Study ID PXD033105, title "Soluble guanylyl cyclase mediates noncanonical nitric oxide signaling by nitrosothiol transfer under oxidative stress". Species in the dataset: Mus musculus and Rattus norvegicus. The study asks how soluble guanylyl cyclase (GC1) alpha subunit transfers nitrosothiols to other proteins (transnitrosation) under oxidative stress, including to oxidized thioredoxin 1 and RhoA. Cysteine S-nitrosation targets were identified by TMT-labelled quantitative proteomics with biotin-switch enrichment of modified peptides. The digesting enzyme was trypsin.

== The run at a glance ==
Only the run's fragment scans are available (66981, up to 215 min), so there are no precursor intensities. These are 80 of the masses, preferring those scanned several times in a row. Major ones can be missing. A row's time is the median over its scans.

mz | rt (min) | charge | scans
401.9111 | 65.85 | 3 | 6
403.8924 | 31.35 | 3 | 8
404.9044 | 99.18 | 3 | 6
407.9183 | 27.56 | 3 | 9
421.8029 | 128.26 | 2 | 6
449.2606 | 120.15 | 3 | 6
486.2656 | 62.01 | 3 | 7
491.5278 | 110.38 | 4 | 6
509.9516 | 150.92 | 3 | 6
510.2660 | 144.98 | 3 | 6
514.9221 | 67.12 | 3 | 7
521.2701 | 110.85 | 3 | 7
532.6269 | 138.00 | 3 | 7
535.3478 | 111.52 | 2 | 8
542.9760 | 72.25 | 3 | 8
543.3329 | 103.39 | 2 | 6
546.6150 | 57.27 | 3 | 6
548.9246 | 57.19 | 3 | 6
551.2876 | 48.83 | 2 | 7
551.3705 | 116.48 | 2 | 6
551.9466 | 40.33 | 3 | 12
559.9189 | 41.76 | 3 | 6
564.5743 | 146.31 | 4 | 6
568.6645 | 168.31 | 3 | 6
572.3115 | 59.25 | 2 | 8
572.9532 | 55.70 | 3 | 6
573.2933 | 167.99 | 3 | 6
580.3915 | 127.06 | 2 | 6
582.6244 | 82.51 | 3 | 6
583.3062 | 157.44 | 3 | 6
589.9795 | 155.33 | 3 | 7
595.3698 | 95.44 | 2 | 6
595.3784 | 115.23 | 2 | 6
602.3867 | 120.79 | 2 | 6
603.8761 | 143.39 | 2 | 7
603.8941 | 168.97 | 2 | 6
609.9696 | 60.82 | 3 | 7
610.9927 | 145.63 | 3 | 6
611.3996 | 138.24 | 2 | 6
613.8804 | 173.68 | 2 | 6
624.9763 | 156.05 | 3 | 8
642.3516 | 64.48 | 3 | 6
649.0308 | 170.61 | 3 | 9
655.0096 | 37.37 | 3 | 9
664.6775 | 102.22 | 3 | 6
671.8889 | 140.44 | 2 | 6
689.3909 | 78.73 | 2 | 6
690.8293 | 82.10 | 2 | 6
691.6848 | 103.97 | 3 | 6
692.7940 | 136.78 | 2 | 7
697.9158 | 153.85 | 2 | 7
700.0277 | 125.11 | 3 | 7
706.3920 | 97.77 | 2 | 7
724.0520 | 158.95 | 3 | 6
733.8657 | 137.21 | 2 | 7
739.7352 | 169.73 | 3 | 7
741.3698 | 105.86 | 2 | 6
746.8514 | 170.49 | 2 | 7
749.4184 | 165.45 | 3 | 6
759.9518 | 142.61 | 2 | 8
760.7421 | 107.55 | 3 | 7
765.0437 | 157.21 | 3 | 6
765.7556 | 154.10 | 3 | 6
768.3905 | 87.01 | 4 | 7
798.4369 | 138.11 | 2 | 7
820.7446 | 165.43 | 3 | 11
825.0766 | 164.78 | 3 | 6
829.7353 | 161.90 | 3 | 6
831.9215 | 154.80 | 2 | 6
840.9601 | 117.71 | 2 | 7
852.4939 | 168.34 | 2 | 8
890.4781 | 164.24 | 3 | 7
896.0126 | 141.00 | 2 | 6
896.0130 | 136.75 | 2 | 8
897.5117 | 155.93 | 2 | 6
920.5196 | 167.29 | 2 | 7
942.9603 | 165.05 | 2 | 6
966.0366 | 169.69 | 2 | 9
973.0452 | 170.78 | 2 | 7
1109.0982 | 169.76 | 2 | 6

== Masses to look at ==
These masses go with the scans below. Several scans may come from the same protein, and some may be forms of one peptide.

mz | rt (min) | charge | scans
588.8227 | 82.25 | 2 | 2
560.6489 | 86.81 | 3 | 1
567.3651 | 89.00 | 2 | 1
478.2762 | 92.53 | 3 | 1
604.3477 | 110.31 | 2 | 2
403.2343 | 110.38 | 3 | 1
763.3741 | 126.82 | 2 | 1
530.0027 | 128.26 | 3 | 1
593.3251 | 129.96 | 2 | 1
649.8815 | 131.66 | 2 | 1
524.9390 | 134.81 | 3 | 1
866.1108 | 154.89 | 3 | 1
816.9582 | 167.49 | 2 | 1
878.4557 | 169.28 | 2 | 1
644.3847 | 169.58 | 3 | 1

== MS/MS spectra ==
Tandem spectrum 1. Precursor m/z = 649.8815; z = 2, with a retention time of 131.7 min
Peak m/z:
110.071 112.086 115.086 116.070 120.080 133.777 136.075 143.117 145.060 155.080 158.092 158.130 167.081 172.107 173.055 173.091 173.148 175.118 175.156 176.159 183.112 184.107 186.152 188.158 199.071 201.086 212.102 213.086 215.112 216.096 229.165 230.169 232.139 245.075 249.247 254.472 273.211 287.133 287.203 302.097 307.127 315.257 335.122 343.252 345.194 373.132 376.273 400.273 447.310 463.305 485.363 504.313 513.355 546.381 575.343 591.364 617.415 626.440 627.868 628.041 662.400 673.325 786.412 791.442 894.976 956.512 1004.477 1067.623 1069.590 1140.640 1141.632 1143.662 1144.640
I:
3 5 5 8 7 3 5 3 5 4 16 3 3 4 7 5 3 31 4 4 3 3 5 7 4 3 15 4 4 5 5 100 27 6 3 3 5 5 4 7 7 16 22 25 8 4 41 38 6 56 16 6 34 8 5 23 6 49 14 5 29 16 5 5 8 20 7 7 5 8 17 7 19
Best hit: [TMT6plex]-LGIIPNTEGR
How sure: secure
From: NADPH:adrenodoxin oxidoreductase, mitochondrial (Fdxr, P56522, Rattus norvegicus)
Interpreted peaks:
Imm-R-17: 112.09
y1-17: 158.09
y1: 175.12
y2-17: 215.11
tag ion: 230.17
y2: 232.14
a1: 315.26
b1: 343.25
b2: 400.27
a3: 485.36
b3: 513.36
b4: 626.44
y6: 673.33
y7: 786.41
y9: 956.51
b8: 1067.62

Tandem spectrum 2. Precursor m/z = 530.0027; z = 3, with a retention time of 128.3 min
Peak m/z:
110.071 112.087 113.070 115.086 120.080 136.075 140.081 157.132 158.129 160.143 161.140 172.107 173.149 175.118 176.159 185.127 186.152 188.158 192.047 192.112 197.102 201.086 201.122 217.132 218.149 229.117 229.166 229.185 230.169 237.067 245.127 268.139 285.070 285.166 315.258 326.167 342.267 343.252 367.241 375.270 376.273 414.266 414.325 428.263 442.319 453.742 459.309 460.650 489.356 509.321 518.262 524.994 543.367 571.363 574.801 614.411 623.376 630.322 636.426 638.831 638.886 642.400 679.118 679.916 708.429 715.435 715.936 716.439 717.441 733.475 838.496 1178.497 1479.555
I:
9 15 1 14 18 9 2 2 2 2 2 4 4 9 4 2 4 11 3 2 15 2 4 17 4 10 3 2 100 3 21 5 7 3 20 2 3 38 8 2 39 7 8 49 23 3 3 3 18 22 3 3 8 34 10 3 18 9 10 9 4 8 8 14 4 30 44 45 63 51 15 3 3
Best hit: [TMT6plex]-LVEAGRPFIK[TMT6plex]
How sure: secure
From: Short/branched chain specific acyl-CoA dehydrogenase, mitochondrial (Acadsb, P70584, Rattus norvegicus)
Interpreted peaks:
Imm-R-17: 112.09
Imm-F: 120.08
int(EA): 201.09
int(VE-28): 201.12
int(PF-28): 217.13
int(VE): 229.12
tag ion: 230.17
int(PF): 245.13
int(AGR): 285.17
a1: 315.26
b1: 343.25
y4(2+): 367.24
y1: 376.27
a2: 414.33
b6(2+): 428.26
b2: 442.32
y2: 489.36
y7(2+): 509.32
a3: 543.37
b3: 571.36
y9(2+): 623.38
y3: 636.43
b4: 642.40
y4: 733.48
b6-17: 838.50

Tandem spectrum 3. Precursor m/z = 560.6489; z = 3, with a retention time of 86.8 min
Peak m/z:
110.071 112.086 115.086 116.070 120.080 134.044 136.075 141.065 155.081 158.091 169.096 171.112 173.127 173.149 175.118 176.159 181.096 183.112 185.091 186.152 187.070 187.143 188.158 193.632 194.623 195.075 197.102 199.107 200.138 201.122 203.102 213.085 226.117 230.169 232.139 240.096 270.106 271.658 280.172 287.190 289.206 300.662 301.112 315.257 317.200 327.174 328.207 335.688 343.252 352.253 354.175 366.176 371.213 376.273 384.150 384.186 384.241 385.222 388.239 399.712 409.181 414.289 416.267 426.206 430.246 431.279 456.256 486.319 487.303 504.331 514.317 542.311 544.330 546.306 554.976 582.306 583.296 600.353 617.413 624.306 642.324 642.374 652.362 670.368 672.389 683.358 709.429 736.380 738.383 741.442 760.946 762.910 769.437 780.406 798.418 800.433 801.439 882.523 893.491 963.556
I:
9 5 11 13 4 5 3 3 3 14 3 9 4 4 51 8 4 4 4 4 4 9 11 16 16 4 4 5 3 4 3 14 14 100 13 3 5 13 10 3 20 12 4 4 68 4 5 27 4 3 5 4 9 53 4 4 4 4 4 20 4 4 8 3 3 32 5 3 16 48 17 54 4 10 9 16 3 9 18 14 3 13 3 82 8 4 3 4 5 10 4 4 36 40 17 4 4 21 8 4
Best hit: [TMT6plex]-SPQQVLPTPDGRR
How sure: secure
From: NADPH:adrenodoxin oxidoreductase, mitochondrial (Fdxr, P56522, Rattus norvegicus)
Interpreted peaks:
Imm-R-17: 112.09
y1-17: 158.09
int(PT-28): 171.11
y1: 175.12
int(PT-18): 181.10
int(PD-28): 185.09
y3(2+): 194.62
int(PT): 199.11
int(PD): 213.09
int(PQ): 226.12
tag ion: 230.17
int(PDG): 270.11
a1: 289.21
y5(2+): 300.66
b1: 317.20
int(PQQ): 354.18
y3-17: 371.21
y3: 388.24
y7(2+): 399.71
int(PDGR): 426.21
y8(2+): 456.26
a3: 514.32
b3: 542.31
precursor-17(3+): 554.98
y5-18: 582.31
y5-17: 583.30
int(PTPDGR): 624.31
a4: 642.37
b4-18: 652.36
b4: 670.37
y6-18: 683.36
a5: 741.44
b5: 769.44
y7-18: 780.41
y7: 798.42
b6: 882.52
y8-18: 893.49

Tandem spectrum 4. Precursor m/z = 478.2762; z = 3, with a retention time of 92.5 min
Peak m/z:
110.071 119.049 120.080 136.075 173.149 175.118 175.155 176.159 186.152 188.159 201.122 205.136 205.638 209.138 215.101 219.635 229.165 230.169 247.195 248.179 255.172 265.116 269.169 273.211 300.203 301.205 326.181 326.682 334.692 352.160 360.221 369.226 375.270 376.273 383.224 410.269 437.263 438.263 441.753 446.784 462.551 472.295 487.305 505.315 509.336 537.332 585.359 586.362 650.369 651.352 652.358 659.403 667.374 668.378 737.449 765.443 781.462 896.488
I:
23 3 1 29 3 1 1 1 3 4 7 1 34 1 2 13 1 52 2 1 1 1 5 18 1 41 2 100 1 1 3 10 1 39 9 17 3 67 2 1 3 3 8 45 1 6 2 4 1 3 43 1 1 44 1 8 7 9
Best hit: [TMT6plex]-AHVDIYEK[TMT6plex]
How sure: secure
From: NADPH:adrenodoxin oxidoreductase, mitochondrial (Fdxr, P56522, Rattus norvegicus)
Interpreted peaks:
Imm-H: 110.07
Imm-Y: 136.08
int(VD): 215.10
b2(2+): 219.64
tag ion: 230.17
b3(2+): 269.17
a1: 273.21
b1: 301.21
y3-17(2+): 326.18
b4(2+): 326.68
y3(2+): 334.69
int(HVD): 352.16
y1: 376.27
b5(2+): 383.22
a2: 410.27
b2: 438.26
y2-18: 487.31
y2: 505.32
a3: 509.34
b3: 537.33
y3-18: 650.37
y3-17: 651.35
b4: 652.36
y3: 668.38
a5: 737.45
b5: 765.44
y4: 781.46
y5: 896.49

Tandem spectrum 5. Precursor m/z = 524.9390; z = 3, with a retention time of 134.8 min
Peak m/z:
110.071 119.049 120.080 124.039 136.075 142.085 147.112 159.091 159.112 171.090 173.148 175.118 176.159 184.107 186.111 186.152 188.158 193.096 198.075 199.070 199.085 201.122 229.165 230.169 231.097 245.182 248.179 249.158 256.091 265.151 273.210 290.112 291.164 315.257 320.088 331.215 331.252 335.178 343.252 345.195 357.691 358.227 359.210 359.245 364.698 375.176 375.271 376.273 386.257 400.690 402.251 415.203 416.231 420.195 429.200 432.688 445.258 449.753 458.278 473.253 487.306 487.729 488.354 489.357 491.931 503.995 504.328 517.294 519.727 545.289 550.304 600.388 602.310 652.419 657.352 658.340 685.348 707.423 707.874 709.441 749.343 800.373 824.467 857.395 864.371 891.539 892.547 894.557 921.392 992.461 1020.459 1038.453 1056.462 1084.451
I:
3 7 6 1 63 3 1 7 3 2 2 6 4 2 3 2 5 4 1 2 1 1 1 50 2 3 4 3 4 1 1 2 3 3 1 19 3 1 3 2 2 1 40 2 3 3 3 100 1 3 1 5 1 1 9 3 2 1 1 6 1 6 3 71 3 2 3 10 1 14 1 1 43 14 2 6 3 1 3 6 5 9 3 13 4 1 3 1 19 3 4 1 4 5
Best hit: [TMT6plex]-EWGM[Oxidation]DGYIK[TMT6plex]
How sure: secure
From: Procathepsin L (Ctsl, P07154, Rattus norvegicus)
Interpreted peaks:
Imm-Y: 136.08
Imm-W: 159.09
tag ion: 230.17
y2(2+): 245.18
int(GM[Oxidation]D): 320.09
a1: 331.22
b1: 359.21
y1-17: 359.25
y1: 376.27
y2: 489.36
a2: 517.29
b2: 545.29
b3: 602.31
y3: 652.42
b4-64: 685.35
y4: 709.44
b4: 749.34
b5-64: 800.37
y5: 824.47
b6-64: 857.40
b5: 864.37
b6: 921.39
b7-64: 1020.46
a7: 1056.46
b7: 1084.45

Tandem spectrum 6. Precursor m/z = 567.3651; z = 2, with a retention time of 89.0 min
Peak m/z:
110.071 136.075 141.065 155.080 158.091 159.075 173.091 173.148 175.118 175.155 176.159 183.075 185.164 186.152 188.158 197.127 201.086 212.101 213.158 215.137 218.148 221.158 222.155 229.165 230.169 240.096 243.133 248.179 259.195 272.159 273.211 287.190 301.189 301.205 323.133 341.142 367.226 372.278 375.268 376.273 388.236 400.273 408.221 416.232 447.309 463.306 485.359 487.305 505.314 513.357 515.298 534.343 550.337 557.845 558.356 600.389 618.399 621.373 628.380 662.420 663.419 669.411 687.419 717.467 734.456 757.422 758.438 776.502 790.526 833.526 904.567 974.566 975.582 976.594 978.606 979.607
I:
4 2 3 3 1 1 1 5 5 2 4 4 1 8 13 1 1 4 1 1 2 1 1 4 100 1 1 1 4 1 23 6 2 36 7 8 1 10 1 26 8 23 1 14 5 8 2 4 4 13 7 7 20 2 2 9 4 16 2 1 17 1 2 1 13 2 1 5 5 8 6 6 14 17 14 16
Best hit: [TMT6plex]-AVLSSAK[TMT6plex]
How sure: secure
From: Translation factor Guf1, mitochondrial (Guf1, Q8C3X4, Mus musculus)
Interpreted peaks:
tag ion: 230.17
a1: 273.21
b1: 301.21
a2: 372.28
y1: 376.27
b2: 400.27
y2: 447.31
a3: 485.36
b3: 513.36
y3: 534.34
precursor-18(2+): 558.36
b4: 600.39
y4: 621.37
b5-18: 669.41
b5: 687.42
y5: 734.46
y6: 833.53

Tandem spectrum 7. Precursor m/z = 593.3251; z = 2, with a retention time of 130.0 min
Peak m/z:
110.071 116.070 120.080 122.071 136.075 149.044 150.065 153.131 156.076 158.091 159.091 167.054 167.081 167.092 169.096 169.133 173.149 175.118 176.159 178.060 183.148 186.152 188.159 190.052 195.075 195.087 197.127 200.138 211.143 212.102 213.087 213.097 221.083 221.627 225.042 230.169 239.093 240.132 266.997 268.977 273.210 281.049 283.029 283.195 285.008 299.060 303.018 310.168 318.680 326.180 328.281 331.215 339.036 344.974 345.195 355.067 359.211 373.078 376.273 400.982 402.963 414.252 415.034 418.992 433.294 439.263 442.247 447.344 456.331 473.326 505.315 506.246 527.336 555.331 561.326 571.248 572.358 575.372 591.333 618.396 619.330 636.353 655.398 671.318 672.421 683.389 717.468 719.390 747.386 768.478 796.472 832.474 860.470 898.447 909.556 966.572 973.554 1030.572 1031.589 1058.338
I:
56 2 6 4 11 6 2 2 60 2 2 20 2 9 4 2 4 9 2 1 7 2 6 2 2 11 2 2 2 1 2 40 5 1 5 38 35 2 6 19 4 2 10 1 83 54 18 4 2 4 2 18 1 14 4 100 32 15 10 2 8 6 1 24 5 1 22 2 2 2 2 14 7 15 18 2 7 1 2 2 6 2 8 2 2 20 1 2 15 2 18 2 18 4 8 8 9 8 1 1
Best hit: [TMT6plex]-EM[Oxidation]LQLLGH
How sure: secure
From: NADPH:adrenodoxin oxidoreductase, mitochondrial (Fdxr, P56522, Rattus norvegicus)
Interpreted peaks:
Imm-H: 110.07
y1: 156.08
y2-18: 195.09
y2: 213.10
tag ion: 230.17
y3: 326.18
a1: 331.22
b1: 359.21
y4: 439.26
b2-64: 442.25
b2: 506.25
b3-64: 555.33
precursor-64(2+): 561.33
a3: 591.33
b3: 619.33
b4-64: 683.39
a4: 719.39
b4: 747.39
b5-64: 796.47
a5: 832.47
b5: 860.47
b6-64: 909.56
b7-64: 966.57
b6: 973.55
b7: 1030.57

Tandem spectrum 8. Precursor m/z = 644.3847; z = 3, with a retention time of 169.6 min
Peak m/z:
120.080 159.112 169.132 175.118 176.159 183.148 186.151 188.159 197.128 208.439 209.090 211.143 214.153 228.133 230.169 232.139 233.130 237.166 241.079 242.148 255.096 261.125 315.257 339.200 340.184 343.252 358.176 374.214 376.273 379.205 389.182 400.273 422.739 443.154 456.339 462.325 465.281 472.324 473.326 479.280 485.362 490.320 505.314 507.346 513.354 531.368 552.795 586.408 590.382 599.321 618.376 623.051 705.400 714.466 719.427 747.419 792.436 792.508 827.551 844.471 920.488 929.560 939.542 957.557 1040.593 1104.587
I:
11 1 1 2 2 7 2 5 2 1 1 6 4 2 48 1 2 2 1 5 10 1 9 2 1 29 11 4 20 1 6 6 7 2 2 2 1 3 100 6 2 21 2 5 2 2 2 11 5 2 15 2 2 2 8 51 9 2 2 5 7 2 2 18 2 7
Best hit: [TMT6plex]-LFQEPLM[Oxidation]LQIPK[TMT6plex]
How sure: secure
From: Procathepsin L (Ctsl, P07154, Rattus norvegicus)
Interpreted peaks:
Imm-F: 120.08
int(PL-28): 183.15
int(PL): 211.14
int(LQ-28): 214.15
tag ion: 230.17
int(LM[Oxidation]-28): 233.13
y2(2+): 237.17
int(LQ): 242.15
int(LM[Oxidation]): 261.13
a1: 315.26
int(QIP): 339.20
int(EPL): 340.18
b1: 343.25
int(PLM[Oxidation]): 358.18
y1: 376.27
int(M[Oxidation]LQ): 389.18
a2: 462.33
y2: 473.33
y6-17(2+): 479.28
b2: 490.32
y3: 586.41
a3: 590.38
int(PLM[Oxidation]LQ): 599.32
b3: 618.38
precursor-64(3+): 623.05
y4: 714.47
a4: 719.43
b4: 747.42
y5: 827.55
b5: 844.47
a6: 929.56
b6-18: 939.54
b6: 957.56
b7-64: 1040.59
b7: 1104.59

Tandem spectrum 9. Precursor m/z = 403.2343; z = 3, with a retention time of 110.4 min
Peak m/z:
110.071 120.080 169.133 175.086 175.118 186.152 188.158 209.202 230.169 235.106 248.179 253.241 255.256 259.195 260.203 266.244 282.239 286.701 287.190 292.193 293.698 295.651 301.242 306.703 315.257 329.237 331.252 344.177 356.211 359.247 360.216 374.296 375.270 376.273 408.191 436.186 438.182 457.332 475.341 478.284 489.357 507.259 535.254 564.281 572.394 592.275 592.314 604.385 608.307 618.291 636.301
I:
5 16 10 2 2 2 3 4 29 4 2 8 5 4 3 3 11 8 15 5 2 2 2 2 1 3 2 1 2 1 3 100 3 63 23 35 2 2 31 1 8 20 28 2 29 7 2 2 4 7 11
Best hit: [TMT6plex]-GC[Methylthio]VTPVK[TMT6plex]
How sure: secure
From: Procathepsin L (Ctsl, P07154, Rattus norvegicus) (or a close relative)
Interpreted peaks:
tag ion: 230.17
a1: 259.20
y3(2+): 286.70
b1: 287.19
y1-17: 359.25
y1: 376.27
a2: 408.19
b2: 436.19
y2-18: 457.33
y2: 475.34
a3: 507.26
b3: 535.25
y3: 572.39
a4: 608.31
b4-18: 618.29
b4: 636.30

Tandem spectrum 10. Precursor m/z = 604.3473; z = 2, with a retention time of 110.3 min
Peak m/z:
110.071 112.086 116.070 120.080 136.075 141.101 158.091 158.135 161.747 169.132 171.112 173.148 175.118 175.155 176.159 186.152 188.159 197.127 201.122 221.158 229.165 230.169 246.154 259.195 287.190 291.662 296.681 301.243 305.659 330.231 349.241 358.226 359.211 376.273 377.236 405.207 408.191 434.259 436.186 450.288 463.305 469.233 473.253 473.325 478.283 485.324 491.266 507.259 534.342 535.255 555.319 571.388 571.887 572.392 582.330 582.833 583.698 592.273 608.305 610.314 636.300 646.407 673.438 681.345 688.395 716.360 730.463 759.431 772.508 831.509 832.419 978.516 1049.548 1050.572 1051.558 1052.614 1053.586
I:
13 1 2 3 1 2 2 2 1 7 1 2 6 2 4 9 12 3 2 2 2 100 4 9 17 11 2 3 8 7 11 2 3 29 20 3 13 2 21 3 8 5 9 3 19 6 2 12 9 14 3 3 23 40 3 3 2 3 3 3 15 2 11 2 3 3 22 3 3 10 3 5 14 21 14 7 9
Same neutral mass as scan 9, in a different charge state and at about the same time. Shared peaks include that scan's b1, b2, b3, b4, y1 and y3.
Best hit: [TMT6plex]-GC[Methylthio]VTPVK[TMT6plex]
How sure: secure
From: Procathepsin L (Ctsl, P07154, Rattus norvegicus) (or a close relative)
Interpreted peaks:
tag ion: 230.17
a1: 259.20
b1: 287.19
y1: 376.27
a2: 408.19
b2: 436.19
a3: 507.26
b3: 535.26
y3: 572.39
a4: 608.31
b4: 636.30
y4: 673.44
y5: 772.51
b6: 832.42

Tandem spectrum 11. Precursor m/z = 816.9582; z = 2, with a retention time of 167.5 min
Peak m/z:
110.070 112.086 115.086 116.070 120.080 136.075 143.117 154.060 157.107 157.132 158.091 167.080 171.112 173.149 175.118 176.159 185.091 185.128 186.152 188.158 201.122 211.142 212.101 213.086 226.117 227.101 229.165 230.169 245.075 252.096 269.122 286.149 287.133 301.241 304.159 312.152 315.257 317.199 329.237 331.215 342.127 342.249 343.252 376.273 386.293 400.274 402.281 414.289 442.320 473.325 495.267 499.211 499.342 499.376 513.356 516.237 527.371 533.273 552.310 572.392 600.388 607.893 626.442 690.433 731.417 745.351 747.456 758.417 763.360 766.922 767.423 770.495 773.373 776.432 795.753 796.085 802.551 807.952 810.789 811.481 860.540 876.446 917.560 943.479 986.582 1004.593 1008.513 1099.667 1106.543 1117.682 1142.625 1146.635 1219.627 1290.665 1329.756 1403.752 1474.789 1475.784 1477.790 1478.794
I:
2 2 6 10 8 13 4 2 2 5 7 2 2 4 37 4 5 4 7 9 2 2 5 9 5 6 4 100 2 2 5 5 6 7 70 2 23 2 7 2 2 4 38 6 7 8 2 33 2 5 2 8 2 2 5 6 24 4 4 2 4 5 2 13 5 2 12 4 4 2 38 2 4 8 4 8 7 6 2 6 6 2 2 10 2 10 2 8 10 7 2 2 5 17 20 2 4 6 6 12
Best hit: [TMT6plex]-LALYGLGSIPDER
How sure: secure
From: Double-strand break repair protein MRE11 (Mre11, Q9JIM0, Rattus norvegicus)
Interpreted peaks:
Imm-R-17: 112.09
Imm-Y: 136.08
int(GL-28): 143.12
y1-18: 157.11
int(AL-28): 157.13
y1-17: 158.09
int(GL): 171.11
y1: 175.12
int(PD-28): 185.09
int(AL): 185.13
int(SI): 201.12
int(IP): 211.14
int(PD): 213.09
tag ion: 230.17
int(DE): 245.08
y2-18: 286.15
y2-17: 287.13
y2: 304.16
a1: 315.26
int(PDE): 342.13
b1: 343.25
a2: 386.29
b2: 414.29
y4-17: 499.21
a3: 499.38
y4: 516.24
b3: 527.37
b4: 690.43
b5: 747.46
y7: 773.37
precursor-18(2+): 807.95
b6: 860.54
b7: 917.56
y9: 943.48
b8-18: 986.58
b8: 1004.59
b9-18: 1099.67
y10: 1106.54
b9: 1117.68
y11: 1219.63
y12: 1290.67
b11: 1329.76

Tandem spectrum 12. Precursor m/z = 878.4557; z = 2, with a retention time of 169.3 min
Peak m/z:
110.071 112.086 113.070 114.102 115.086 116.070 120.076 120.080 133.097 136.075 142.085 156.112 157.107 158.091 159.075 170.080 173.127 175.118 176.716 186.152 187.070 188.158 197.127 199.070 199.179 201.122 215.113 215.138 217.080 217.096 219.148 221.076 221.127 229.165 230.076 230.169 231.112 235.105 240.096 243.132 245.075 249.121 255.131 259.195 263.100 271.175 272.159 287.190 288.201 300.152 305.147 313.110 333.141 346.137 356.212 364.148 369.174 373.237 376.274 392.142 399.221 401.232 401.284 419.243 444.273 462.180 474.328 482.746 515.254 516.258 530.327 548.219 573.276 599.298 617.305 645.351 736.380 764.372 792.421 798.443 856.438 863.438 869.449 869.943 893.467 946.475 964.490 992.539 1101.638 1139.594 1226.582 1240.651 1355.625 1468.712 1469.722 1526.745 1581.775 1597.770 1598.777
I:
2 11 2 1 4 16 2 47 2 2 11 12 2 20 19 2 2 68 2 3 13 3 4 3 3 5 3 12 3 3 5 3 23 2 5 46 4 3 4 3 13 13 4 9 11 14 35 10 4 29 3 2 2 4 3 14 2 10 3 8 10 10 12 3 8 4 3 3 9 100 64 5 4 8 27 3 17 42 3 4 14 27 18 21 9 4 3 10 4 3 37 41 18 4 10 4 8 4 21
Best hit: [TMT6plex]-GNDTFVTFDEILR
How sure: secure
From: Double-strand break repair protein MRE11 (Mre11, Q9JIM0, Rattus norvegicus)
Interpreted peaks:
Imm-R-17: 112.09
Imm-F: 120.08
y1-18: 157.11
y1-17: 158.09
int(VT-28): 173.13
y1: 175.12
int(DT-18): 199.07
int(VT): 201.12
int(EI-28): 215.14
int(DT): 217.08
int(TF-28): 221.13
int(ND): 230.08
tag ion: 230.17
int(TF-18): 231.11
int(FD-28): 235.11
int(EI): 243.13
int(DE): 245.08
int(TF): 249.12
a1: 259.20
int(FD): 263.10
y2-17: 271.18
b1: 287.19
y2: 288.20
int(DTF-18): 346.14
int(DTF): 364.15
a2: 373.24
int(FDE): 392.14
b2: 401.23
y3: 401.28
b3: 516.26
y4: 530.33
b4-18: 599.30
b4: 617.31
y5: 645.35
a5: 736.38
b5: 764.37
y6: 792.42
b6: 863.44
precursor-18(2+): 869.45
precursor-17(2+): 869.94
y7: 893.47
b7-18: 946.48
b7: 964.49
y8: 992.54
y9: 1139.59
b9: 1226.58
y10: 1240.65
b10: 1355.63
b11: 1468.71
y12: 1469.72

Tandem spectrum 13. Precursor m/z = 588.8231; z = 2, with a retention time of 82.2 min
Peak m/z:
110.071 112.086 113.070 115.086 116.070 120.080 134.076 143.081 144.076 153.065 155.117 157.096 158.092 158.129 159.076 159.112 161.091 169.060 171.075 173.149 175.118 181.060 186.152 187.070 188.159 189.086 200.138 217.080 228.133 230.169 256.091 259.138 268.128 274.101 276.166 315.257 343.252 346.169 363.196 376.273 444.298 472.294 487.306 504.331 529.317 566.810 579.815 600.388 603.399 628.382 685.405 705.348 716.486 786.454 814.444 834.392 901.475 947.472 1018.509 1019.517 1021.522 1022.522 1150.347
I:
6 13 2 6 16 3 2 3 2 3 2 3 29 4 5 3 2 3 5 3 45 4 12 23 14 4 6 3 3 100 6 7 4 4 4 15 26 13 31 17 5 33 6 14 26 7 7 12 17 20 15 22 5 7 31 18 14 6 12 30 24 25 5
Best hit: [TMT6plex]-LEGVGESTR
How sure: secure
From: NADPH:adrenodoxin oxidoreductase, mitochondrial (Fdxr, P56522, Rattus norvegicus)
Interpreted peaks:
Imm-R-17: 112.09
int(GV): 157.10
y1-17: 158.09
int(EG-28): 159.08
int(ST-28): 161.09
int(EG-18): 169.06
int(ST-18): 171.08
y1: 175.12
int(EG): 187.07
int(ST): 189.09
int(ES): 217.08
tag ion: 230.17
int(GES-18): 256.09
y2-17: 259.14
int(GES): 274.10
y2: 276.17
a1: 315.26
b1: 343.25
y3-17: 346.17
y3: 363.20
a2: 444.30
b2: 472.29
b3: 529.32
precursor-18(2+): 579.82
a4: 600.39
b4: 628.38
b5: 685.41
y7: 705.35
a6: 786.45
b6: 814.44
y8: 834.39
b7: 901.48

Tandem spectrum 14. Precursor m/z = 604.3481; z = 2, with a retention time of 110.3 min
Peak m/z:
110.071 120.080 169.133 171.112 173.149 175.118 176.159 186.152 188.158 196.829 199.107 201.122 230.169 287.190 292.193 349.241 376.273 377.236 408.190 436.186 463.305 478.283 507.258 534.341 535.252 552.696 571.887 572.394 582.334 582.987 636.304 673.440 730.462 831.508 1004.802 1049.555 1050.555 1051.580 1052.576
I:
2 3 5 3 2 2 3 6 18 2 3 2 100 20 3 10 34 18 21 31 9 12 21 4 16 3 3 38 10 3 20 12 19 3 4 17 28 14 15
Same neutral mass as scan 9, at another charge and at about the same time. The peaks in common include that scan's b1, b2, b3, b4, y1 and y3.
Best hit: [TMT6plex]-GC[Methylthio]VTPVK[TMT6plex]
How sure: secure
From: Procathepsin L (Ctsl, P07154, Rattus norvegicus) (or a close relative)
Interpreted peaks:
tag ion: 230.17
b1: 287.19
y1: 376.27
a2: 408.19
b2: 436.19
a3: 507.26
b3: 535.25
y3: 572.39
b4: 636.30
y4: 673.44

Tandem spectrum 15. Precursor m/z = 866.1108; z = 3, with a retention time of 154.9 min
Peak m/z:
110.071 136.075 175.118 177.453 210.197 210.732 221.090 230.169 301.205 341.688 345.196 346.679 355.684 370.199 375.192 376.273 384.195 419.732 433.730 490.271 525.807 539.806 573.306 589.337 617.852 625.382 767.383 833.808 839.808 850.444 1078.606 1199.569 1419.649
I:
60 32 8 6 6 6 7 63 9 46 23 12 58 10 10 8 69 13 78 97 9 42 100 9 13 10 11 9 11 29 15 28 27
Best hit: [TMT6plex]-DLDHGVLVVGYGYEGTDSNK[TMT6plex]
How sure: secure
From: Procathepsin L (Ctsl, P07154, Rattus norvegicus)
Interpreted peaks:
Imm-H: 110.07
Imm-Y: 136.08
int(GY): 221.09
tag ion: 230.17
b1: 345.20
b4-18(2+): 346.68
b4(2+): 355.68
b5-18(2+): 375.19
y1: 376.27
b5(2+): 384.20
b6(2+): 433.73
b7(2+): 490.27
b8(2+): 539.81
b3: 573.31
b9(2+): 589.34
b10(2+): 617.85
b5: 767.38
y6: 850.44
b8: 1078.61
y9: 1199.57
y11: 1419.65

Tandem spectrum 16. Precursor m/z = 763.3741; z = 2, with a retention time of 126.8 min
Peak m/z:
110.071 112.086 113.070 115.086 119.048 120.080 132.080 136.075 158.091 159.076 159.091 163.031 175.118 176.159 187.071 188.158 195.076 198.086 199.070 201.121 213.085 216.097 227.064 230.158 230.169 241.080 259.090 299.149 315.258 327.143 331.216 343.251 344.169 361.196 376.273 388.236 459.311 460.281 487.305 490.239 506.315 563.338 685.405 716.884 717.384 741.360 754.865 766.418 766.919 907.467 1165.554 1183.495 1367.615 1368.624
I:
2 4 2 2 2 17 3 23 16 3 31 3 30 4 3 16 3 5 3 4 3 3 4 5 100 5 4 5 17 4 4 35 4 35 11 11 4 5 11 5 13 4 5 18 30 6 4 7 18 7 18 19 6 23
Best hit: [TMT6plex]-LYGTNEEEWR
How sure: secure
From: Procathepsin L (Ctsl, P07154, Rattus norvegicus)
Interpreted peaks:
Imm-R-17: 112.09
Imm-Y: 136.08
y1-17: 158.09
int(GT): 159.08
Imm-W: 159.09
y1: 175.12
int(TN-18): 198.09
int(TN): 216.10
tag ion: 230.17
int(EE-18): 241.08
int(EE): 259.09
a1: 315.26
b1: 343.25
y2-17: 344.17
y2: 361.20
y3: 490.24
b2: 506.32
b3: 563.34
precursor-17(2+): 754.87
b6: 907.47
b8: 1165.55
y9: 1183.50

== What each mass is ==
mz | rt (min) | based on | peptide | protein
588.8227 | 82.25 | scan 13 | [TMT6plex]-LEGVGESTR | Fdxr
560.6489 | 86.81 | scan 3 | [TMT6plex]-SPQQVLPTPDGRR | Fdxr
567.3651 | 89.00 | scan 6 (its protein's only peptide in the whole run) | [TMT6plex]-AVLSSAK[TMT6plex] | Guf1 (rests on one peptide)
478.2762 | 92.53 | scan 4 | [TMT6plex]-AHVDIYEK[TMT6plex] | Fdxr
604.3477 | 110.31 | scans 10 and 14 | [TMT6plex]-GC[Methylthio]VTPVK[TMT6plex] | Ctsl (or a close relative)
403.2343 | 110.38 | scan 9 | [TMT6plex]-GC[Methylthio]VTPVK[TMT6plex] | Ctsl (or a close relative)
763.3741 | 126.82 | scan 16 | [TMT6plex]-LYGTNEEEWR | Ctsl
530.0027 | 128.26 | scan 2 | [TMT6plex]-LVEAGRPFIK[TMT6plex] | Acadsb
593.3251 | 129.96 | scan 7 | [TMT6plex]-EM[Oxidation]LQLLGH | Fdxr
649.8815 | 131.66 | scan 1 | [TMT6plex]-LGIIPNTEGR | Fdxr
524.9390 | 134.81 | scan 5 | [TMT6plex]-EWGM[Oxidation]DGYIK[TMT6plex] | Ctsl
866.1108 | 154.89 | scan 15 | [TMT6plex]-DLDHGVLVVGYGYEGTDSNK[TMT6plex] | Ctsl
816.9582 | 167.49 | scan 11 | [TMT6plex]-LALYGLGSIPDER | Mre11
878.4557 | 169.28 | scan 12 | [TMT6plex]-GNDTFVTFDEILR | Mre11
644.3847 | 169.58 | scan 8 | [TMT6plex]-LFQEPLM[Oxidation]LQIPK[TMT6plex] | Ctsl

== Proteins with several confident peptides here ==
- Scans 1, 3, 4, 7 and 13: 5 peptides of NADPH:adrenodoxin oxidoreductase, mitochondrial (Fdxr, P56522, Rattus norvegicus). These scans cover residues 66-73, 313-325, 336-344, 380-389 and 487-494 of its 494 residues.
- Scans 5, 8, 9, 10, 14, 15 and 16: 5 peptides of Procathepsin L (Ctsl, P07154, Rattus norvegicus). These scans cover residues 39-48, 105-116, 124-130, 273-292 and 305-313 of its 334 residues. 1 of the peptides could also come from a close relative.
- Scans 11 and 12: 2 peptides of Double-strand break repair protein MRE11 (Mre11, Q9JIM0, Rattus norvegicus). These scans cover residues 33-45 and 176-188 of its 706 residues.